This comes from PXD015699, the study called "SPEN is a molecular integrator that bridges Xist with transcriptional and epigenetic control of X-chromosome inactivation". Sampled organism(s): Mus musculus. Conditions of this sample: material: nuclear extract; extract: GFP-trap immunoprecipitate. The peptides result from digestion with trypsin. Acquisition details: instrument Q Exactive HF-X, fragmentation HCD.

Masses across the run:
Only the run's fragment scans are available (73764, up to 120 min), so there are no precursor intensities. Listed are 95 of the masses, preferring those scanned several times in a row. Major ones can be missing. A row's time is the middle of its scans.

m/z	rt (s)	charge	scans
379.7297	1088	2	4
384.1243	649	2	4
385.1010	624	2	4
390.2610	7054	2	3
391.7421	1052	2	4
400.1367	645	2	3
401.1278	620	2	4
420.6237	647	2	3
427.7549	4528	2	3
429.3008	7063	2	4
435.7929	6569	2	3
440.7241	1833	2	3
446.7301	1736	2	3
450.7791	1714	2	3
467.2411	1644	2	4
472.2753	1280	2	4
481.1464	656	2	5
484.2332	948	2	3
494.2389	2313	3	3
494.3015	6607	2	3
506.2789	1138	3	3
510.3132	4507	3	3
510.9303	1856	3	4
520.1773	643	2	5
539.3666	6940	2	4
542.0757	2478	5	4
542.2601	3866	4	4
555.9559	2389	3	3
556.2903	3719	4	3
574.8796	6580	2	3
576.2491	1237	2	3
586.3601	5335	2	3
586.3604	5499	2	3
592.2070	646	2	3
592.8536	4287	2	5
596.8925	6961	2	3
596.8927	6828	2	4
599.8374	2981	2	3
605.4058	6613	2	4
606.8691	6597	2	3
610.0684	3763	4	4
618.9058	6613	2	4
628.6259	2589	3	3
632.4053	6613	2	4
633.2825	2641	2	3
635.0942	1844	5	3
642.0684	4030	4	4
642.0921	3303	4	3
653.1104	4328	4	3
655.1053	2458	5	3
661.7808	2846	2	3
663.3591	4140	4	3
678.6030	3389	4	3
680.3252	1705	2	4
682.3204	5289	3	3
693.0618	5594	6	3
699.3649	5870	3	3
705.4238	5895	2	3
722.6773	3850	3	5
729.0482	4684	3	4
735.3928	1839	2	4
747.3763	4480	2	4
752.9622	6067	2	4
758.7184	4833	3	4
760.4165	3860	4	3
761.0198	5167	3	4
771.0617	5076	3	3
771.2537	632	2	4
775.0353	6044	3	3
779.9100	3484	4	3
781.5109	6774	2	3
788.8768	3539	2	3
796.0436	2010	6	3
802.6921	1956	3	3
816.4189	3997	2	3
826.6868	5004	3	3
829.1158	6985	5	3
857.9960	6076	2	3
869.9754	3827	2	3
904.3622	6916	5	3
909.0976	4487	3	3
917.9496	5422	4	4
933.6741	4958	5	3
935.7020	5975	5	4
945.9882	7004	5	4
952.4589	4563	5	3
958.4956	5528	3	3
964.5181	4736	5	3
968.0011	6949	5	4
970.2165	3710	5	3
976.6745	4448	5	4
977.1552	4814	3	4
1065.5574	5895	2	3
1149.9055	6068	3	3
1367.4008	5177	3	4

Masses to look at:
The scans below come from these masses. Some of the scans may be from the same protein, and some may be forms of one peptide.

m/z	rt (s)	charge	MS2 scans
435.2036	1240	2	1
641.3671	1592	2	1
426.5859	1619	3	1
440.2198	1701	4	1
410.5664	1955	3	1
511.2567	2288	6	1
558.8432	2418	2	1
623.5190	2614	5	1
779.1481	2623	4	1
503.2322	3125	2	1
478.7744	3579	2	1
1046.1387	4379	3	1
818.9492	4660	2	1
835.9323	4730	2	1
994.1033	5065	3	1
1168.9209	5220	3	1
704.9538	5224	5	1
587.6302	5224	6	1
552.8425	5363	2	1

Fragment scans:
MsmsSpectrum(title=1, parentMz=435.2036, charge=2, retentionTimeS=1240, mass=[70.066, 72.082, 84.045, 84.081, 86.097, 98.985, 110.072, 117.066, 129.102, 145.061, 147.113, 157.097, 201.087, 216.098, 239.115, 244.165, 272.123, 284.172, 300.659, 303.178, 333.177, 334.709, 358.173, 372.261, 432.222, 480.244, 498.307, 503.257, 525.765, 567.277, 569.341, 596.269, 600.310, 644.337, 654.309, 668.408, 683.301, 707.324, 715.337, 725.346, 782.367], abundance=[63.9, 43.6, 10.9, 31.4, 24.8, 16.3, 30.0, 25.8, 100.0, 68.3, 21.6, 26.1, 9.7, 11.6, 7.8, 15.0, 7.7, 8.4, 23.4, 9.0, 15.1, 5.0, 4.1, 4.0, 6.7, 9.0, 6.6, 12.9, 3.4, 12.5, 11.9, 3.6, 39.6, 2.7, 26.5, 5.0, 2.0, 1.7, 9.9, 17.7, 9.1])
Putative peptide: SGASSFGEK [very high, 99%]
Peak annotations:
84.045: imm. E-H2O
84.081: imm. K-NH3
117.066: a2+
129.102: y1-H2O+
145.061: b2+
147.113: y1+
216.098: b3+
333.177: y3+
480.244: y4+
567.277: y5+
654.309: y6+
725.346: y7+
782.367: y8+

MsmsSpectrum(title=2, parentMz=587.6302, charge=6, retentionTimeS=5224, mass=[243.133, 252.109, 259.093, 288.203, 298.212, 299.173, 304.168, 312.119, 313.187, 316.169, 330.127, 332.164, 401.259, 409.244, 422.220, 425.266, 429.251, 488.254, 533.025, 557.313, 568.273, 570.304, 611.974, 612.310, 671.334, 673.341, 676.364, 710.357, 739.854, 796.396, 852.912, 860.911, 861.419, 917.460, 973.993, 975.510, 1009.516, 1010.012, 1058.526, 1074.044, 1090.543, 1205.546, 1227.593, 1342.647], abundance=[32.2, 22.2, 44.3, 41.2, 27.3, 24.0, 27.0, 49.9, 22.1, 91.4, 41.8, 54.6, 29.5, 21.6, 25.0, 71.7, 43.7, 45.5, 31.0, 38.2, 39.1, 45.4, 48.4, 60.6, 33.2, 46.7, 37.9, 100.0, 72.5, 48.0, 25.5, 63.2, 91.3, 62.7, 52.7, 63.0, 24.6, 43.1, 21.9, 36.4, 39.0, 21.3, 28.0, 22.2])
Putative peptide: MALIQM[Oxidation]GSVEEAVQALIELHNHDLGENHHLR [high, 85%]; or M[Oxidation]ALIQMGSVEEAVQALIELHNHDLGENHHLR [very low, 15%]
Too few site-determining ions to place the modification firmly.
Peak annotations (top candidate):
243.133: internal-IE
252.109: internal-HN
259.093: internal-EE
288.203: y2+
298.212: internal-ALI
299.173: internal-AVQ
312.119: internal-EEA-H2O
313.187: internal-QAL
316.169: b3+
330.127: internal-EEA
401.259: a4+
425.266: y3+
429.251: b4+
488.254: y8++
557.313: b5+
611.974: y15+++
612.310: y15+++ isotope
671.334: y11++
673.341: y17+++
676.364: y5+
739.854: y12++
796.396: y13++
860.911: y14++
861.419: y14++ isotope
917.460: y15++
973.993: y16++
975.510: y8+
1009.516: y17++
1010.012: y17++ isotope
1090.543: y9+
1205.546: b11+
1227.593: y10+

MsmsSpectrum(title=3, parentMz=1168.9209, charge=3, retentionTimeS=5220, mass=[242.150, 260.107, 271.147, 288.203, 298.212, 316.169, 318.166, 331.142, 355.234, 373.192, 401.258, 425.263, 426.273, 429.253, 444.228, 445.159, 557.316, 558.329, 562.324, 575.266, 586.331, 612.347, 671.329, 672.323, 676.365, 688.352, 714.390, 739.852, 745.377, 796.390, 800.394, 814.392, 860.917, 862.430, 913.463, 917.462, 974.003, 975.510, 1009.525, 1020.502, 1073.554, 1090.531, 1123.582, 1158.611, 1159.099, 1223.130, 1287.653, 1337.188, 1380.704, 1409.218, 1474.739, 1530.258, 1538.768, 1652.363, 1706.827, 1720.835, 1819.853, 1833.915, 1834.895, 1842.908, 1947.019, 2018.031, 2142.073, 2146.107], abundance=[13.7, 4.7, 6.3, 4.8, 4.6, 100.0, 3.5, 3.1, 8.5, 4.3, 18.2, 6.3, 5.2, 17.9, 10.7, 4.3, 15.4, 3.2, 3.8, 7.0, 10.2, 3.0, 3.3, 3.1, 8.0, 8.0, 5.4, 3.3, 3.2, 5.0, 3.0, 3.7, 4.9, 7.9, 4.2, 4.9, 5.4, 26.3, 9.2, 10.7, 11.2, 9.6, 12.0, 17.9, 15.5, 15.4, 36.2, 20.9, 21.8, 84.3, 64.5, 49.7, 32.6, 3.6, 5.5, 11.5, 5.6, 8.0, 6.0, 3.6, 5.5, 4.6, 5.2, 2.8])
Against scan 2, this peptide measures about 16.00 Da lighter. Shared peaks include scan 2's y9+, y11++, y12++, y13++, y14++, y15++, y16++ and y17++.
Putative peptide: MALIQMGSVEEAVQALIELHNHDLGENHHLR [very high, 99%]
Peak annotations:
242.150: internal-IQ
260.107: internal-QM
288.203: y2+
298.212: internal-ALI
316.169: b3+
355.234: internal-LIQ
373.192: internal-IQM
401.258: a4+
425.263: y3+
426.273: internal-ALIQ
429.253: b4+
557.316: b5+
562.324: y4+
671.329: y11++
676.365: y5+
688.352: b6+
739.852: y12++
745.377: b7+
796.390: y13++
814.392: b8-H2O+
860.917: y14++
862.430: y7+
913.463: b9-H2O+
917.462: y15++
974.003: y16++
975.510: y8+
1009.525: y17++
1073.554: y18++
1090.531: y9+
1158.611: y20++
1223.130: y21++
1287.653: y22++
1337.188: y23++
1380.704: y24++
1409.218: y25++
1474.739: y26++
1530.258: y27-NH3++
1538.768: y27++
1720.835: y14+
1833.915: y15+
1947.019: y16+
2018.031: y17+
2146.107: y18+

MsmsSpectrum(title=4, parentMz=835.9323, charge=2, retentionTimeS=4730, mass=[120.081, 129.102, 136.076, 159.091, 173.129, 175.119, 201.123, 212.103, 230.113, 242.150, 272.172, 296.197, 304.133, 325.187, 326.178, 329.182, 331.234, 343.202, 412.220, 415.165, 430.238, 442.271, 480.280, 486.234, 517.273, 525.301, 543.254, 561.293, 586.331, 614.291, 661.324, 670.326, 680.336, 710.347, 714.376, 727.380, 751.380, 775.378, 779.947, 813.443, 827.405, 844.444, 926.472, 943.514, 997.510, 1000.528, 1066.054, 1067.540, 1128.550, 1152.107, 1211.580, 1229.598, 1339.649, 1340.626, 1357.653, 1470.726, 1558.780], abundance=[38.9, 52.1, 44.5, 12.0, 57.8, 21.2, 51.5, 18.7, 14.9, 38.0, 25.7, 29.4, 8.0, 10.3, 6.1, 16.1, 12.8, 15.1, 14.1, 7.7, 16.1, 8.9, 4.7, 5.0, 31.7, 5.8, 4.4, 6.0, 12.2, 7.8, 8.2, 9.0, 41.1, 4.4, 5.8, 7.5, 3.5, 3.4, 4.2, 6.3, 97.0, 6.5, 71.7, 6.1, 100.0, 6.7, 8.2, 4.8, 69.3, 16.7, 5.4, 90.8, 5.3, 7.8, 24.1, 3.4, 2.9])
Putative peptide: LSLQTMAVFYSSAPR [very high, 99%]
Peak annotations:
120.081: imm. F
136.076: imm. Y
173.129: a2+
175.119: y1+
201.123: b2+
212.103: internal-QT-H2O
230.113: internal-QT
242.150: internal-LQ
272.172: y2+
296.197: b3-H2O+
304.133: internal-TMA
329.182: internal-SLQ
430.238: y4+
517.273: y5+
525.301: b5-H2O+
670.326: y12-H2O++
680.336: y6+
727.380: b7-H2O+
827.405: y7+
926.472: y8+
997.510: y9+
1128.550: y10+
1211.580: y11-H2O+
1229.598: y11+
1339.649: y12-H2O+
1340.626: y12-NH3+
1357.653: y12+

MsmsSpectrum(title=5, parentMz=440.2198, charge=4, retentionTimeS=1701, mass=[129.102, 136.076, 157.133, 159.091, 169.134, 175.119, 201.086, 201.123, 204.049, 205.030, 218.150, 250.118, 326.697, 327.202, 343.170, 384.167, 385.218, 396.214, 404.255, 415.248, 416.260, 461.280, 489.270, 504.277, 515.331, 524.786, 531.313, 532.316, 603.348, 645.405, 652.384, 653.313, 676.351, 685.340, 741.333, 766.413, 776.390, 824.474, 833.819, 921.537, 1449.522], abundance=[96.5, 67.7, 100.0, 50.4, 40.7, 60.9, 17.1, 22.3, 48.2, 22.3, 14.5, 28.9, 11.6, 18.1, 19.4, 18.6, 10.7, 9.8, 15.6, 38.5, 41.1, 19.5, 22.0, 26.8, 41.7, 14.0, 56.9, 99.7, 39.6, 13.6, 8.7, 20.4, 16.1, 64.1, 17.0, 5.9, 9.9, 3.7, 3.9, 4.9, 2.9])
Putative peptide: QGGWGSHAGPGNHVQLR [high, 90%]
Peak annotations:
159.091: imm. W
175.119: y1+
326.697: y5++
416.260: y3+
489.270: y9++
515.331: y4+
524.786: y10++
652.384: y5+

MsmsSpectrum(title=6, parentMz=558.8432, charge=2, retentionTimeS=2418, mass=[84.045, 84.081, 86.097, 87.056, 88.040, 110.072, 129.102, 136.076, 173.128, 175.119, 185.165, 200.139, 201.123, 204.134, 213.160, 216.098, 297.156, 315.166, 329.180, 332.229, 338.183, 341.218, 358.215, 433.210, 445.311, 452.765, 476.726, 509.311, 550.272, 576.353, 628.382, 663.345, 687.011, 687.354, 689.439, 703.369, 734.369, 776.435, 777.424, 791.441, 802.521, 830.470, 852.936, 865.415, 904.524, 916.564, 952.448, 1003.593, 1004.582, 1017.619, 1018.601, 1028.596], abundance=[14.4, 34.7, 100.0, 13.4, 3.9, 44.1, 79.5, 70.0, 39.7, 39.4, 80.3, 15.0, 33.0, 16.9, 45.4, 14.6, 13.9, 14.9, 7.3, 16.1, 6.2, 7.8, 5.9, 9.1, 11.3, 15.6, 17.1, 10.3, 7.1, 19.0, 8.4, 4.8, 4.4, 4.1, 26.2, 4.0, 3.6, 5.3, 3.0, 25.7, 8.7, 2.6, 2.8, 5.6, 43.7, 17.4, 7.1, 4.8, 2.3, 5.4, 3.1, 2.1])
Putative peptide: VTNLLMLKGK [high, 85%]; or VTNILMLKGK [very low, 10%]
These differ only by I and L, which have the same mass.
Peak annotations (top candidate):
84.081: imm. K-NH3
86.097: imm. L/I
87.056: imm. N
129.102: y1-H2O+
173.128: a2+
201.123: b2+
204.134: y2+
297.156: b3-H2O+
315.166: b3+
329.180: internal-TNL
332.229: y3+
341.218: internal-NLL
358.215: internal-LLM
445.311: y4+
509.311: y9++
576.353: y5+
689.439: y6+
802.521: y7+
916.564: y8+
1017.619: y9+

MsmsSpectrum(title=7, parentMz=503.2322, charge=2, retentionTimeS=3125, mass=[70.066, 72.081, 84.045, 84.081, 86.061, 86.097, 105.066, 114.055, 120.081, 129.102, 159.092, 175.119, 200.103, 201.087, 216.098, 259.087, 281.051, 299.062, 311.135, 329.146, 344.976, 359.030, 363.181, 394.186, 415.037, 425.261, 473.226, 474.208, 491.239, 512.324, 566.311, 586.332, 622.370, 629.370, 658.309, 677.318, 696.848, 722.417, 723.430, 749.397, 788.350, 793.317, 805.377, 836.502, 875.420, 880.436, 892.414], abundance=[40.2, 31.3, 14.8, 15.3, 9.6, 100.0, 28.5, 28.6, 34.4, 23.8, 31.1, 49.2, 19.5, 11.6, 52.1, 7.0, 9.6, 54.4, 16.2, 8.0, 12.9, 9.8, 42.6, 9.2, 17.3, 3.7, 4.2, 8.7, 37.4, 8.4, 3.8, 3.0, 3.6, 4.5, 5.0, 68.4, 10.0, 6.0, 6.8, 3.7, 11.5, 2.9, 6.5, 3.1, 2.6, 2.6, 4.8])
Putative peptide: [Acetyl]-ASQWQGMR [very high, 99%]
Peak annotations:
84.045: imm. Q-NH3
86.061: a1+
114.055: b1+
159.092: imm. W
175.119: y1+
201.087: b2+
311.135: b3-H2O+
329.146: b3+
363.181: y3+
473.226: y4-H2O+
474.208: y4-NH3+
491.239: y4+
677.318: y5+
788.350: y6-NH3+
805.377: y6+
892.414: y7+

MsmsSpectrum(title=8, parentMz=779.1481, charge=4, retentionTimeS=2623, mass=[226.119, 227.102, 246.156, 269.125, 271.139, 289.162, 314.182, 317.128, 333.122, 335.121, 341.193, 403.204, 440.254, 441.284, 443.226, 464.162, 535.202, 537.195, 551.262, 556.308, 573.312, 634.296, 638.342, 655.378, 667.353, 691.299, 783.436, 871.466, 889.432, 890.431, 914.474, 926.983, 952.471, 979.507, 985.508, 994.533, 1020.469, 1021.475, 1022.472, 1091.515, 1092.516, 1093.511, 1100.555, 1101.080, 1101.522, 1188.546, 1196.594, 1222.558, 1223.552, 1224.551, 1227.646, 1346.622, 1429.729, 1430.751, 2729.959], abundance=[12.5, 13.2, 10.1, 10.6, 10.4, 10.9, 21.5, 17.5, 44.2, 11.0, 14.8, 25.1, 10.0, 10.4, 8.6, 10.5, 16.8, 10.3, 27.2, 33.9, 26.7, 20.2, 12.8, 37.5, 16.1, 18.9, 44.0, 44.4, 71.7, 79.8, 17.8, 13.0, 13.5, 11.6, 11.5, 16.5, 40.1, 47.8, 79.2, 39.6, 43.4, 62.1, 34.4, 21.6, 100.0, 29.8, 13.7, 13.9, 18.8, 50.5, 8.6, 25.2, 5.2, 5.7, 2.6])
Putative peptide: KENALVQMADGSQAQLAMSHLNGHKLHGK [high, 90%]
Peak annotations:
341.193: y3+
443.226: b4+
556.308: b5+
638.342: b6-NH3+
655.378: b6+
783.436: b7+
871.466: y16++
914.474: b8+
926.983: y17-NH3++
985.508: b9+
1429.729: y13+
Further peaks fit a co-eluting peptide: M[Oxidation]GQMAMGGAMGINNR (2+), giving y2+ 289.162, b3+ 333.122, y3+ 403.204, b4+ 464.162, b5+ 535.202, y5+ 573.312, y9+ 889.432, y10+ 1020.469, y11+ 1091.515

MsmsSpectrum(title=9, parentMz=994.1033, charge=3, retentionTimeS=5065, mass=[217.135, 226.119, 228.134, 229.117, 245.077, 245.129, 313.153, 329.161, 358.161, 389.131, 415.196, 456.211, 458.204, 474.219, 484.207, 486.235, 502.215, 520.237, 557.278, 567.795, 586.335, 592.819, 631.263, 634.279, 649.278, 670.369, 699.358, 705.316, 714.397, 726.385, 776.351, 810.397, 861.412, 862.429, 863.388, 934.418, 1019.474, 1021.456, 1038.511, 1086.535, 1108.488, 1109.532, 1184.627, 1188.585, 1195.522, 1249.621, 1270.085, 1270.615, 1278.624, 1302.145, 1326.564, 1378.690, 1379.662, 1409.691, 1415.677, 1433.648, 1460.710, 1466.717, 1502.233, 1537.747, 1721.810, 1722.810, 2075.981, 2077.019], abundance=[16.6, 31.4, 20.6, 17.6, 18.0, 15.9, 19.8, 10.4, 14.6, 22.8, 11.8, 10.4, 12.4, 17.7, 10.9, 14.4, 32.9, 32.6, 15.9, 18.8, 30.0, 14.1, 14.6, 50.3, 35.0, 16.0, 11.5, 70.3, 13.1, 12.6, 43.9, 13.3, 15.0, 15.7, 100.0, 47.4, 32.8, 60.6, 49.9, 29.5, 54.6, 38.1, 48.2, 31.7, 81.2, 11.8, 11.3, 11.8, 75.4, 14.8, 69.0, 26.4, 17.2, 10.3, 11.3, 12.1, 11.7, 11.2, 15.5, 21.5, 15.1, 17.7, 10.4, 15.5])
Putative peptide: GSDELFSTCVSNGPFIMSSSASAANGNDSK [high, 90%]
Peak annotations:
217.135: internal-PF-CO
245.077: internal-DE
245.129: internal-PF
358.161: internal-DEL
389.131: b4+
474.219: a5+
484.207: b5-H2O+
502.215: b5+
520.237: y5+
634.279: y6+
649.278: b6+
705.316: y7+
776.351: y8+
863.388: y9+
934.418: y10+
1021.456: y11+
1108.488: y12+
1195.522: y13+
1326.564: y14+

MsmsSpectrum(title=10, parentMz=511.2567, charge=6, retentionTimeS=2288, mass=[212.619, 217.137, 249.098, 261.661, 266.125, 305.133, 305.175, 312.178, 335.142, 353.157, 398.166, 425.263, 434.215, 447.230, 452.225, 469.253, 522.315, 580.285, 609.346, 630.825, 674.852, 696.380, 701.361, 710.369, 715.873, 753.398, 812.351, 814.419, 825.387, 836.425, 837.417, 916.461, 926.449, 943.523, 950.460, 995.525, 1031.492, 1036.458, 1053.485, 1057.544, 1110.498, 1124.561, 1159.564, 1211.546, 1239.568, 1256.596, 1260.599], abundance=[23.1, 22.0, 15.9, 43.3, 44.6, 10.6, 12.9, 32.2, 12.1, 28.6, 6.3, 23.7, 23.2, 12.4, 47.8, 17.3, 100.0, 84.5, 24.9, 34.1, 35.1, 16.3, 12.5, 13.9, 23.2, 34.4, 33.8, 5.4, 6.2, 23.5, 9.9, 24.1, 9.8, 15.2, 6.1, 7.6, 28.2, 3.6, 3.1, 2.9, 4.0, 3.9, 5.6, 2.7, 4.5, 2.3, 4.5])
Putative peptide: HQSVQLPREGQEDQGLTKDYGSSPLHR [very high, 99%]
Peak annotations:
249.098: b2-NH3+
261.661: y4++
266.125: b2+
305.175: y5++
312.178: y2+
353.157: b3+
425.263: y3+
434.215: b4-H2O+
452.225: b4+
522.315: y4+
580.285: b5+
609.346: y5+
630.825: b11++
696.380: y6+
715.873: y13++
753.398: y7+
837.417: y15++
916.461: y8+
1031.492: y9+
1057.544: b9-H2O+

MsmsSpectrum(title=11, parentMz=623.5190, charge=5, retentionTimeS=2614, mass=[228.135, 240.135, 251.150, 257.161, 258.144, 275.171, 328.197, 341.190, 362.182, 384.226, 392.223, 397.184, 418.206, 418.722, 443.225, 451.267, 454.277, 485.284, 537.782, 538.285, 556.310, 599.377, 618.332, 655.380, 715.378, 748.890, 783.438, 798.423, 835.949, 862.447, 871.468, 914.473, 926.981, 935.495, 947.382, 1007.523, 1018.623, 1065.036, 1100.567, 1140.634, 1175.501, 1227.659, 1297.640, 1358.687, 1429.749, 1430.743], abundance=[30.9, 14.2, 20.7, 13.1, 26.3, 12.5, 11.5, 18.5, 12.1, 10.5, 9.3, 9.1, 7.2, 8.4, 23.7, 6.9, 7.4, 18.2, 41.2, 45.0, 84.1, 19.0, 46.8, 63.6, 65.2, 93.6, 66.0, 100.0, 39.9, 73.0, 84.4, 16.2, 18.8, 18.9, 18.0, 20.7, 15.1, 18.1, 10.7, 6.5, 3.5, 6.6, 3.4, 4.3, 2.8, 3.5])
Same neutral mass as scan 8, in a different charge state and at about the same time. The peaks in common include that scan's b4+, b5+, b6+, b7+, b8+, y3+, y13+ and y16++.
Putative peptide: KENALVQMADGSQAQLAMSHLNGHKLHGK [very high, 99%]
Peak annotations:
228.135: internal-VQ
240.135: b2-H2O+
251.150: internal-HL
258.144: b2+
328.197: b6++
341.190: y3+
384.226: internal-AQLA
392.223: b7++
443.225: b4+
454.277: y4+
556.310: b5+
655.380: b6+
715.378: y13++
783.438: b7+
835.949: y15++
871.468: y16++
914.473: b8+
926.981: y17-NH3++
935.495: y17++
1007.523: y19++
1065.036: y20++
1100.567: y21++
1140.634: y10+
1227.659: y11+
1429.749: y13+
1430.743: y13+ isotope

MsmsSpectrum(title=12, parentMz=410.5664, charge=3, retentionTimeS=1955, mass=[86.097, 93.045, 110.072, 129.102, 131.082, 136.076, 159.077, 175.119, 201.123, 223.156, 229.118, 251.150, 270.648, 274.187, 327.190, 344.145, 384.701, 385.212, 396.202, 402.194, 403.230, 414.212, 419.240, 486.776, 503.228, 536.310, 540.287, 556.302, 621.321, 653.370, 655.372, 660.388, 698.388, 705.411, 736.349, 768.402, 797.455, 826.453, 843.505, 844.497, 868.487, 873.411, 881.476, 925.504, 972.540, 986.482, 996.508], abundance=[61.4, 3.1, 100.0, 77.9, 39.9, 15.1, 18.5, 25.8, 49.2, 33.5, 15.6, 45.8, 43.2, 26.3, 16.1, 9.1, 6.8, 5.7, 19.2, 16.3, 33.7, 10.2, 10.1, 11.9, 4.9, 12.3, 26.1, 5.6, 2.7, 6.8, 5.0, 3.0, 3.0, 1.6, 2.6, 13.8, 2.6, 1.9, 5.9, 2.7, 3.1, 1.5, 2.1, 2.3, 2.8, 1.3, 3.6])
Putative peptide: KEELTLNNIR [very low, 30%]; or something unlisted [moderate, 70%]
Peak annotations:
86.097: imm. L/I
175.119: y1+
486.776: y8++
843.505: y7+
972.540: y8+
Further peaks fit a co-eluting peptide: HLYTKDIDIHEVR (4+), giving b2+ 251.150, y2+ 274.187, y3+ 403.230, b3+ 414.212, y4+ 540.287, y5+ 653.370, y6+ 768.402, y8+ 996.508

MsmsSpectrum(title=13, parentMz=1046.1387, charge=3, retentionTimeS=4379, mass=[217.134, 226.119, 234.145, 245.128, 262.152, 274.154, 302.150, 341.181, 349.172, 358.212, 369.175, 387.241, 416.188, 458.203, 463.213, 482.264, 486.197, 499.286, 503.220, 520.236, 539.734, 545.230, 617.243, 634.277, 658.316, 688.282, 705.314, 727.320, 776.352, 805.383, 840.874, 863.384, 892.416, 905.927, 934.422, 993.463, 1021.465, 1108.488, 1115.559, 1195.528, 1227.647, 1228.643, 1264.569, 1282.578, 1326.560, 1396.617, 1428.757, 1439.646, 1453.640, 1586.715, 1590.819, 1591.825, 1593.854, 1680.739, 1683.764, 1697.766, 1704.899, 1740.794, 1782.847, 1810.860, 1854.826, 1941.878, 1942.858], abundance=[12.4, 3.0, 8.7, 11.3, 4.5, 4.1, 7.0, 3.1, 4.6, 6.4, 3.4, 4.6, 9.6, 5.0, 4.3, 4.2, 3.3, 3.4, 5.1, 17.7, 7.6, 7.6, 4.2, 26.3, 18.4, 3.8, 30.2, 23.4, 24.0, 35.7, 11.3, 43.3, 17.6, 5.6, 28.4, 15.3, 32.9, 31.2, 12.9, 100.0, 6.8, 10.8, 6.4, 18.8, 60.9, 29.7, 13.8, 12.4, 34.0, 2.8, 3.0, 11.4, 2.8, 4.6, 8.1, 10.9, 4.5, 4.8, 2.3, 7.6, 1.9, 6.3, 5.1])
Compared with scan 9, the neutral mass is about 156.11 Da heavier. Recurring here: scan 9's y6+, y7+, y8+, y9+, y10+, y11+, y12+ and y14+. Moved by the same mass: scan 9's b4+ to 545.230 (b5+ here), b5+ to 658.316 (b6+ here), b6+ to 805.383 (b7+ here).
Putative peptide: RGSDELFSTCVSNGPFIMSSSASAANGNDSK [very high, 99%]
Peak annotations:
217.134: internal-PF-CO
234.145: y2+
245.128: internal-PF
302.150: internal-GPF
349.172: y3+
358.212: internal-PFI
416.188: b4+
463.213: y4+
520.236: y5+
539.734: b10-H2O++
545.230: b5+
634.277: y6+
658.316: b6+
688.282: y7-NH3+
705.314: y7+
727.320: b14++
776.352: y8+
805.383: b7+
840.874: b16-NH3++
863.384: y9+
892.416: b8+
905.927: b17++
934.422: y10+
993.463: b9+
1021.465: y11+
1108.488: y12+
1195.528: b11+
1264.569: b12-H2O+
1282.578: b12+
1326.560: y14+
1396.617: b13+
1439.646: y15+
1453.640: b14+
1586.715: y16+
1680.739: b16-NH3+
1683.764: y17+
1697.766: b16+
1740.794: y18+
1782.847: a17+
1810.860: b17+
1854.826: y19+
1941.878: b18+
Further peaks fit a co-eluting peptide: QGSILYSLLTSAQQTHVSR (2+), giving y2+ 262.152, b5+ 499.286, y11+ 1227.647, y14+ 1590.819, b15+ 1591.825

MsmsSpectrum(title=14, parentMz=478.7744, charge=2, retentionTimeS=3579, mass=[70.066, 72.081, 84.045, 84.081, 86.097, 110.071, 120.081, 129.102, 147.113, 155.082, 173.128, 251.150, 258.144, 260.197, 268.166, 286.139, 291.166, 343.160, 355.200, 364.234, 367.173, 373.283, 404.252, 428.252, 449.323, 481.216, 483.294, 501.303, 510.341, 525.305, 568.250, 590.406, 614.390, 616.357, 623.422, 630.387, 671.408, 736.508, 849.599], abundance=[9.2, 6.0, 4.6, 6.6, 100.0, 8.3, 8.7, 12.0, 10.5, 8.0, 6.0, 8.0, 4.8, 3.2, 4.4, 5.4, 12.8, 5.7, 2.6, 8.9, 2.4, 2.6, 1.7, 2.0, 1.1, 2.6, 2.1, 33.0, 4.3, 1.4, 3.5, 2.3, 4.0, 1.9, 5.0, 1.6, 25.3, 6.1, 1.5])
Putative peptide: DGLGLPIGSK [very high, 99%]
Peak annotations:
70.066: imm. P
84.081: imm. K-NH3
86.097: imm. L/I
129.102: y1-H2O+
147.113: y1+
258.144: a3+
268.166: internal-GLP
286.139: b3+
291.166: y3+
343.160: b4+
355.200: internal-PIGS
404.252: y4+
483.294: y5-H2O+
501.303: y5+
614.390: y6+
671.408: y7+
Further peaks fit a co-eluting peptide: QAANNSLLLHLLK (3+), giving y2+ 260.197, y3+ 373.283, y4+ 510.341, y5+ 623.422, y6+ 736.508

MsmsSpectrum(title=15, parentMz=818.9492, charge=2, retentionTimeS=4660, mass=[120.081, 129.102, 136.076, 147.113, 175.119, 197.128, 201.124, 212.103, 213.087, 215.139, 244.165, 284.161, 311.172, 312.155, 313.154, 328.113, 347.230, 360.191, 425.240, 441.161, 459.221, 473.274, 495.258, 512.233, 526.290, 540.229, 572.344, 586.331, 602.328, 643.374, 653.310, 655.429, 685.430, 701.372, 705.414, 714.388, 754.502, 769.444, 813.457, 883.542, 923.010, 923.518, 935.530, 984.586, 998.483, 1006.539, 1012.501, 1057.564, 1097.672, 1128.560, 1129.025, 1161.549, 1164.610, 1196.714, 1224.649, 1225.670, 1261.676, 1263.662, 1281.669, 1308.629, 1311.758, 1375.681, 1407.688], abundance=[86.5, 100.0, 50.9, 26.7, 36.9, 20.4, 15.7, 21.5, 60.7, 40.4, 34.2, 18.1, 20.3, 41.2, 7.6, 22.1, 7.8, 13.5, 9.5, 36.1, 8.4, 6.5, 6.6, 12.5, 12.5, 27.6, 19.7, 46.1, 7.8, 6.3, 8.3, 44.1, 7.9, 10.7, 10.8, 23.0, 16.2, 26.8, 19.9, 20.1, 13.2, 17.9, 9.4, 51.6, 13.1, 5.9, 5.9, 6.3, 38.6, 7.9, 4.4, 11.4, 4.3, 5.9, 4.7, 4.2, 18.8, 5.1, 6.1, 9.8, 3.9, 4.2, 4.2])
Putative peptide: [Acetyl]-ADPDVLTEVPAALKR [very high, 99%]
Peak annotations:
175.119: y1+
312.155: internal-PDV
328.113: internal-DPD
425.240: internal-PDVL
441.161: b4+
512.233: a5+
526.290: internal-PDVLT
540.229: b5+
653.310: b6+
655.429: y6+
754.502: y7+
883.542: y8+
984.586: y9+
1097.672: y10+
1196.714: y11+
1311.758: y12+

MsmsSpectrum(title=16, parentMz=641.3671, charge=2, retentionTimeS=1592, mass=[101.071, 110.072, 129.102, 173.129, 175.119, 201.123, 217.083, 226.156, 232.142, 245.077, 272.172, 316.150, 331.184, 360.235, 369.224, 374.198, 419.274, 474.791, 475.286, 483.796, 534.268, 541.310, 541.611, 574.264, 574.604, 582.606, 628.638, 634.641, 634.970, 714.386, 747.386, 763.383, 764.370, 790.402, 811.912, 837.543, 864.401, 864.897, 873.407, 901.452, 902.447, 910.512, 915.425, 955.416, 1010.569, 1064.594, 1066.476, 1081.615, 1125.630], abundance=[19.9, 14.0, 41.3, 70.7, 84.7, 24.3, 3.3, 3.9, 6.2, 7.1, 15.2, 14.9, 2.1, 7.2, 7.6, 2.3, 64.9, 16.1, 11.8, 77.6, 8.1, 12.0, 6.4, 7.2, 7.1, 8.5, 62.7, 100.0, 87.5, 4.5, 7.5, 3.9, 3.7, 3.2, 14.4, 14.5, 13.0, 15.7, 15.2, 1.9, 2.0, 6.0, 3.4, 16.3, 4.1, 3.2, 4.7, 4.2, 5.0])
Putative peptide: SLDEPALKRPR [very high, 99%]
Peak annotations:
173.129: a2+
175.119: y1+
201.123: b2+
217.083: internal-DE-CO
245.077: internal-DE
272.172: y2+
316.150: b3+
419.274: y7++
474.791: y8-H2O++
475.286: y8-NH3++
483.796: y8++
541.310: y9++
837.543: y7+
1010.569: b9+
1064.594: y9-NH3+
1081.615: y9+

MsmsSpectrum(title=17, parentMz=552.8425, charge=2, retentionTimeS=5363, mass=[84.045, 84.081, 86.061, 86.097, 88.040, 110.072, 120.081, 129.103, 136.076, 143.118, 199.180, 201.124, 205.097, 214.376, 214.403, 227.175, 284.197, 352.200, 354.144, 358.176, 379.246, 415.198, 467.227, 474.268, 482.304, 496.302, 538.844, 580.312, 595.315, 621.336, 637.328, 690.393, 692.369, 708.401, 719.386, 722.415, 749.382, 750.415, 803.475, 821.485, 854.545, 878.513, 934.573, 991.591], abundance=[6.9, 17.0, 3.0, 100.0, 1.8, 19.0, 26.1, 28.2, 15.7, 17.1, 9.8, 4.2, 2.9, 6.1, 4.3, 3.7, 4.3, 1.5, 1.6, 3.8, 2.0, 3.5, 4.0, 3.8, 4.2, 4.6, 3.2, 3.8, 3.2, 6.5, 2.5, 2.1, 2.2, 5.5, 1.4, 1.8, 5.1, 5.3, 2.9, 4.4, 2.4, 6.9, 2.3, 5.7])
Putative peptide: not identified

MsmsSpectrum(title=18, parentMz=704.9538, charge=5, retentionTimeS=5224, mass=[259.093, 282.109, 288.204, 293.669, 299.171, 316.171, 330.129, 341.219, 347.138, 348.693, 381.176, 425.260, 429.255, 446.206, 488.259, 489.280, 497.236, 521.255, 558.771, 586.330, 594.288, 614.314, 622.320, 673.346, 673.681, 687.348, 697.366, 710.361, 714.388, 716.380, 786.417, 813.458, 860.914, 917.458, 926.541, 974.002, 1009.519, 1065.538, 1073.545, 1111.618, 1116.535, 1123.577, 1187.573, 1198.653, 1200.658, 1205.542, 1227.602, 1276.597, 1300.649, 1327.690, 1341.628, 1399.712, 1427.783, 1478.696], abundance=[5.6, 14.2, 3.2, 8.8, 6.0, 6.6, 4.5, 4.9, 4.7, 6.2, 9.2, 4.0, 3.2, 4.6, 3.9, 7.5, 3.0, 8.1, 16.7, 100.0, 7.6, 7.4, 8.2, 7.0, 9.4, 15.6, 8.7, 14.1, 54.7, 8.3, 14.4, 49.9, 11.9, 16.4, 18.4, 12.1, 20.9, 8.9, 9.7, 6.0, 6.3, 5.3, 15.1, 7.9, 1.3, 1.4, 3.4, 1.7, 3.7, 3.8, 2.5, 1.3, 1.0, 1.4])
The same neutral mass as scan 2, at another charge and at about the same time. The peaks in common include that scan's y3+, y8++, y10+, y14++, y15++, y16++, y17++ and y17+++.
Putative peptide: MALIQM[Oxidation]GSVEEAVQALIELHNHDLGENHHLR [very high, 98%]
Peak annotations:
288.204: y2+
316.171: b3+
425.260: y3+
429.255: b4+
488.259: y8++
614.314: y10++
673.346: y17+++
673.681: y17+++ isotope
697.366: b7-CH4SO+
860.914: y14++
917.458: y15++
974.002: y16++
1009.519: y17++
1073.545: y18++
1205.542: b11+
1227.602: y10+
1276.597: b12+
1341.628: y11+
1478.696: y12+

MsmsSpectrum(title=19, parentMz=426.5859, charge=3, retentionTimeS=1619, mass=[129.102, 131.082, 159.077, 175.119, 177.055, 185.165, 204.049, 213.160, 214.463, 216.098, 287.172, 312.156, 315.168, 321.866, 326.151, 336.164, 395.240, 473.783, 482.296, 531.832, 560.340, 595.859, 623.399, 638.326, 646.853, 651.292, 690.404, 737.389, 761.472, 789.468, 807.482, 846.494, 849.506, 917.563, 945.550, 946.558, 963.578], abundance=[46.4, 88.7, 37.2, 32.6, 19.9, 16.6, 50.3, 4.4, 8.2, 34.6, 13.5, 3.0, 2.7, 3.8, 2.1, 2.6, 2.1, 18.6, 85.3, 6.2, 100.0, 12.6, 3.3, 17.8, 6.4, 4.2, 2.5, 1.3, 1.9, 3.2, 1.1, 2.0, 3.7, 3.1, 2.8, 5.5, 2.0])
Putative peptide: SAGVPSRVIHVR [very high, 99%]
Peak annotations:
131.082: a2+
159.077: b2+
175.119: y1+
185.165: internal-VI-CO
213.160: internal-VI
216.098: b3+
287.172: a4+
315.168: b4+
473.783: y8-NH3++
482.296: y8++
531.832: y9++
560.340: y10++
595.859: y11++
623.399: y5+
638.326: b7-NH3+
690.404: internal-PSRVIH
737.389: b8-NH3+
946.558: y8-NH3+
963.578: y8+

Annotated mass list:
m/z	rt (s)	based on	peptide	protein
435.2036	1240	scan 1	SGASSFGEK	Med16
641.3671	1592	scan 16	SLDEPALKRPR	Med16
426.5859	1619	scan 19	SAGVPSRVIHVR	Ptbp1
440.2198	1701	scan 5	QGGWGSHAGPGNHVQLR	Trerf1
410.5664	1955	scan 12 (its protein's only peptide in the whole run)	KEELTLNNIR (only a guess)	Ddx25, if the peptide is right (rests on one peptide)
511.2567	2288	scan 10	HQSVQLPREGQEDQGLTKDYGSSPLHR	Ptbp1
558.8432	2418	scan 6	VTNLLMLKGK	Ptbp1 (or a close relative)
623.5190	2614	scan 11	KENALVQMADGSQAQLAMSHLNGHKLHGK	Ptbp1
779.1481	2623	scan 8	KENALVQMADGSQAQLAMSHLNGHKLHGK	Ptbp1
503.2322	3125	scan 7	[Acetyl]-ASQWQGMR	Pimreg
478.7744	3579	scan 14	DGLGLPIGSK	Trerf1
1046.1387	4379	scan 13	RGSDELFSTCVSNGPFIMSSSASAANGNDSK	Ptbp1
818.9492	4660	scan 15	[Acetyl]-ADPDVLTEVPAALKR	Gtf2e1
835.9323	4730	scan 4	LSLQTMAVFYSSAPR	Med16
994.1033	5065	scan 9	GSDELFSTCVSNGPFIMSSSASAANGNDSK	Ptbp1
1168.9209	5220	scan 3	MALIQMGSVEEAVQALIELHNHDLGENHHLR	Ptbp1
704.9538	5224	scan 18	MALIQM[Oxidation]GSVEEAVQALIELHNHDLGENHHLR	Ptbp1
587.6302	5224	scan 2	MALIQM[Oxidation]GSVEEAVQALIELHNHDLGENHHLR (site uncertain)	Ptbp1
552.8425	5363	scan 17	unknown	-

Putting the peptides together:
- Scans 1, 4 and 16: 3 peptides of Mediator of RNA polymerase II transcription subunit 16 (Med16, Q6PGF3). These scans cover residues 138-146 and 385-410 of its 828 residues.
- Scans 2, 3, 6, 8, 9, 10, 11, 13, 18 and 19: 7 peptides of Polypyrimidine tract-binding protein 1 (Ptbp1, P17225). These scans cover residues 14-44, 52-63, 84-93, 398-426, 435-461 and 517-547 of its 555 residues. 1 of the peptides could also come from a close relative.
- Scans 5 and 14: 2 peptides of Transcriptional-regulating factor 1 (Trerf1, Q8BXJ2). These scans cover residues 63-72 and 82-98 of its 1205 residues.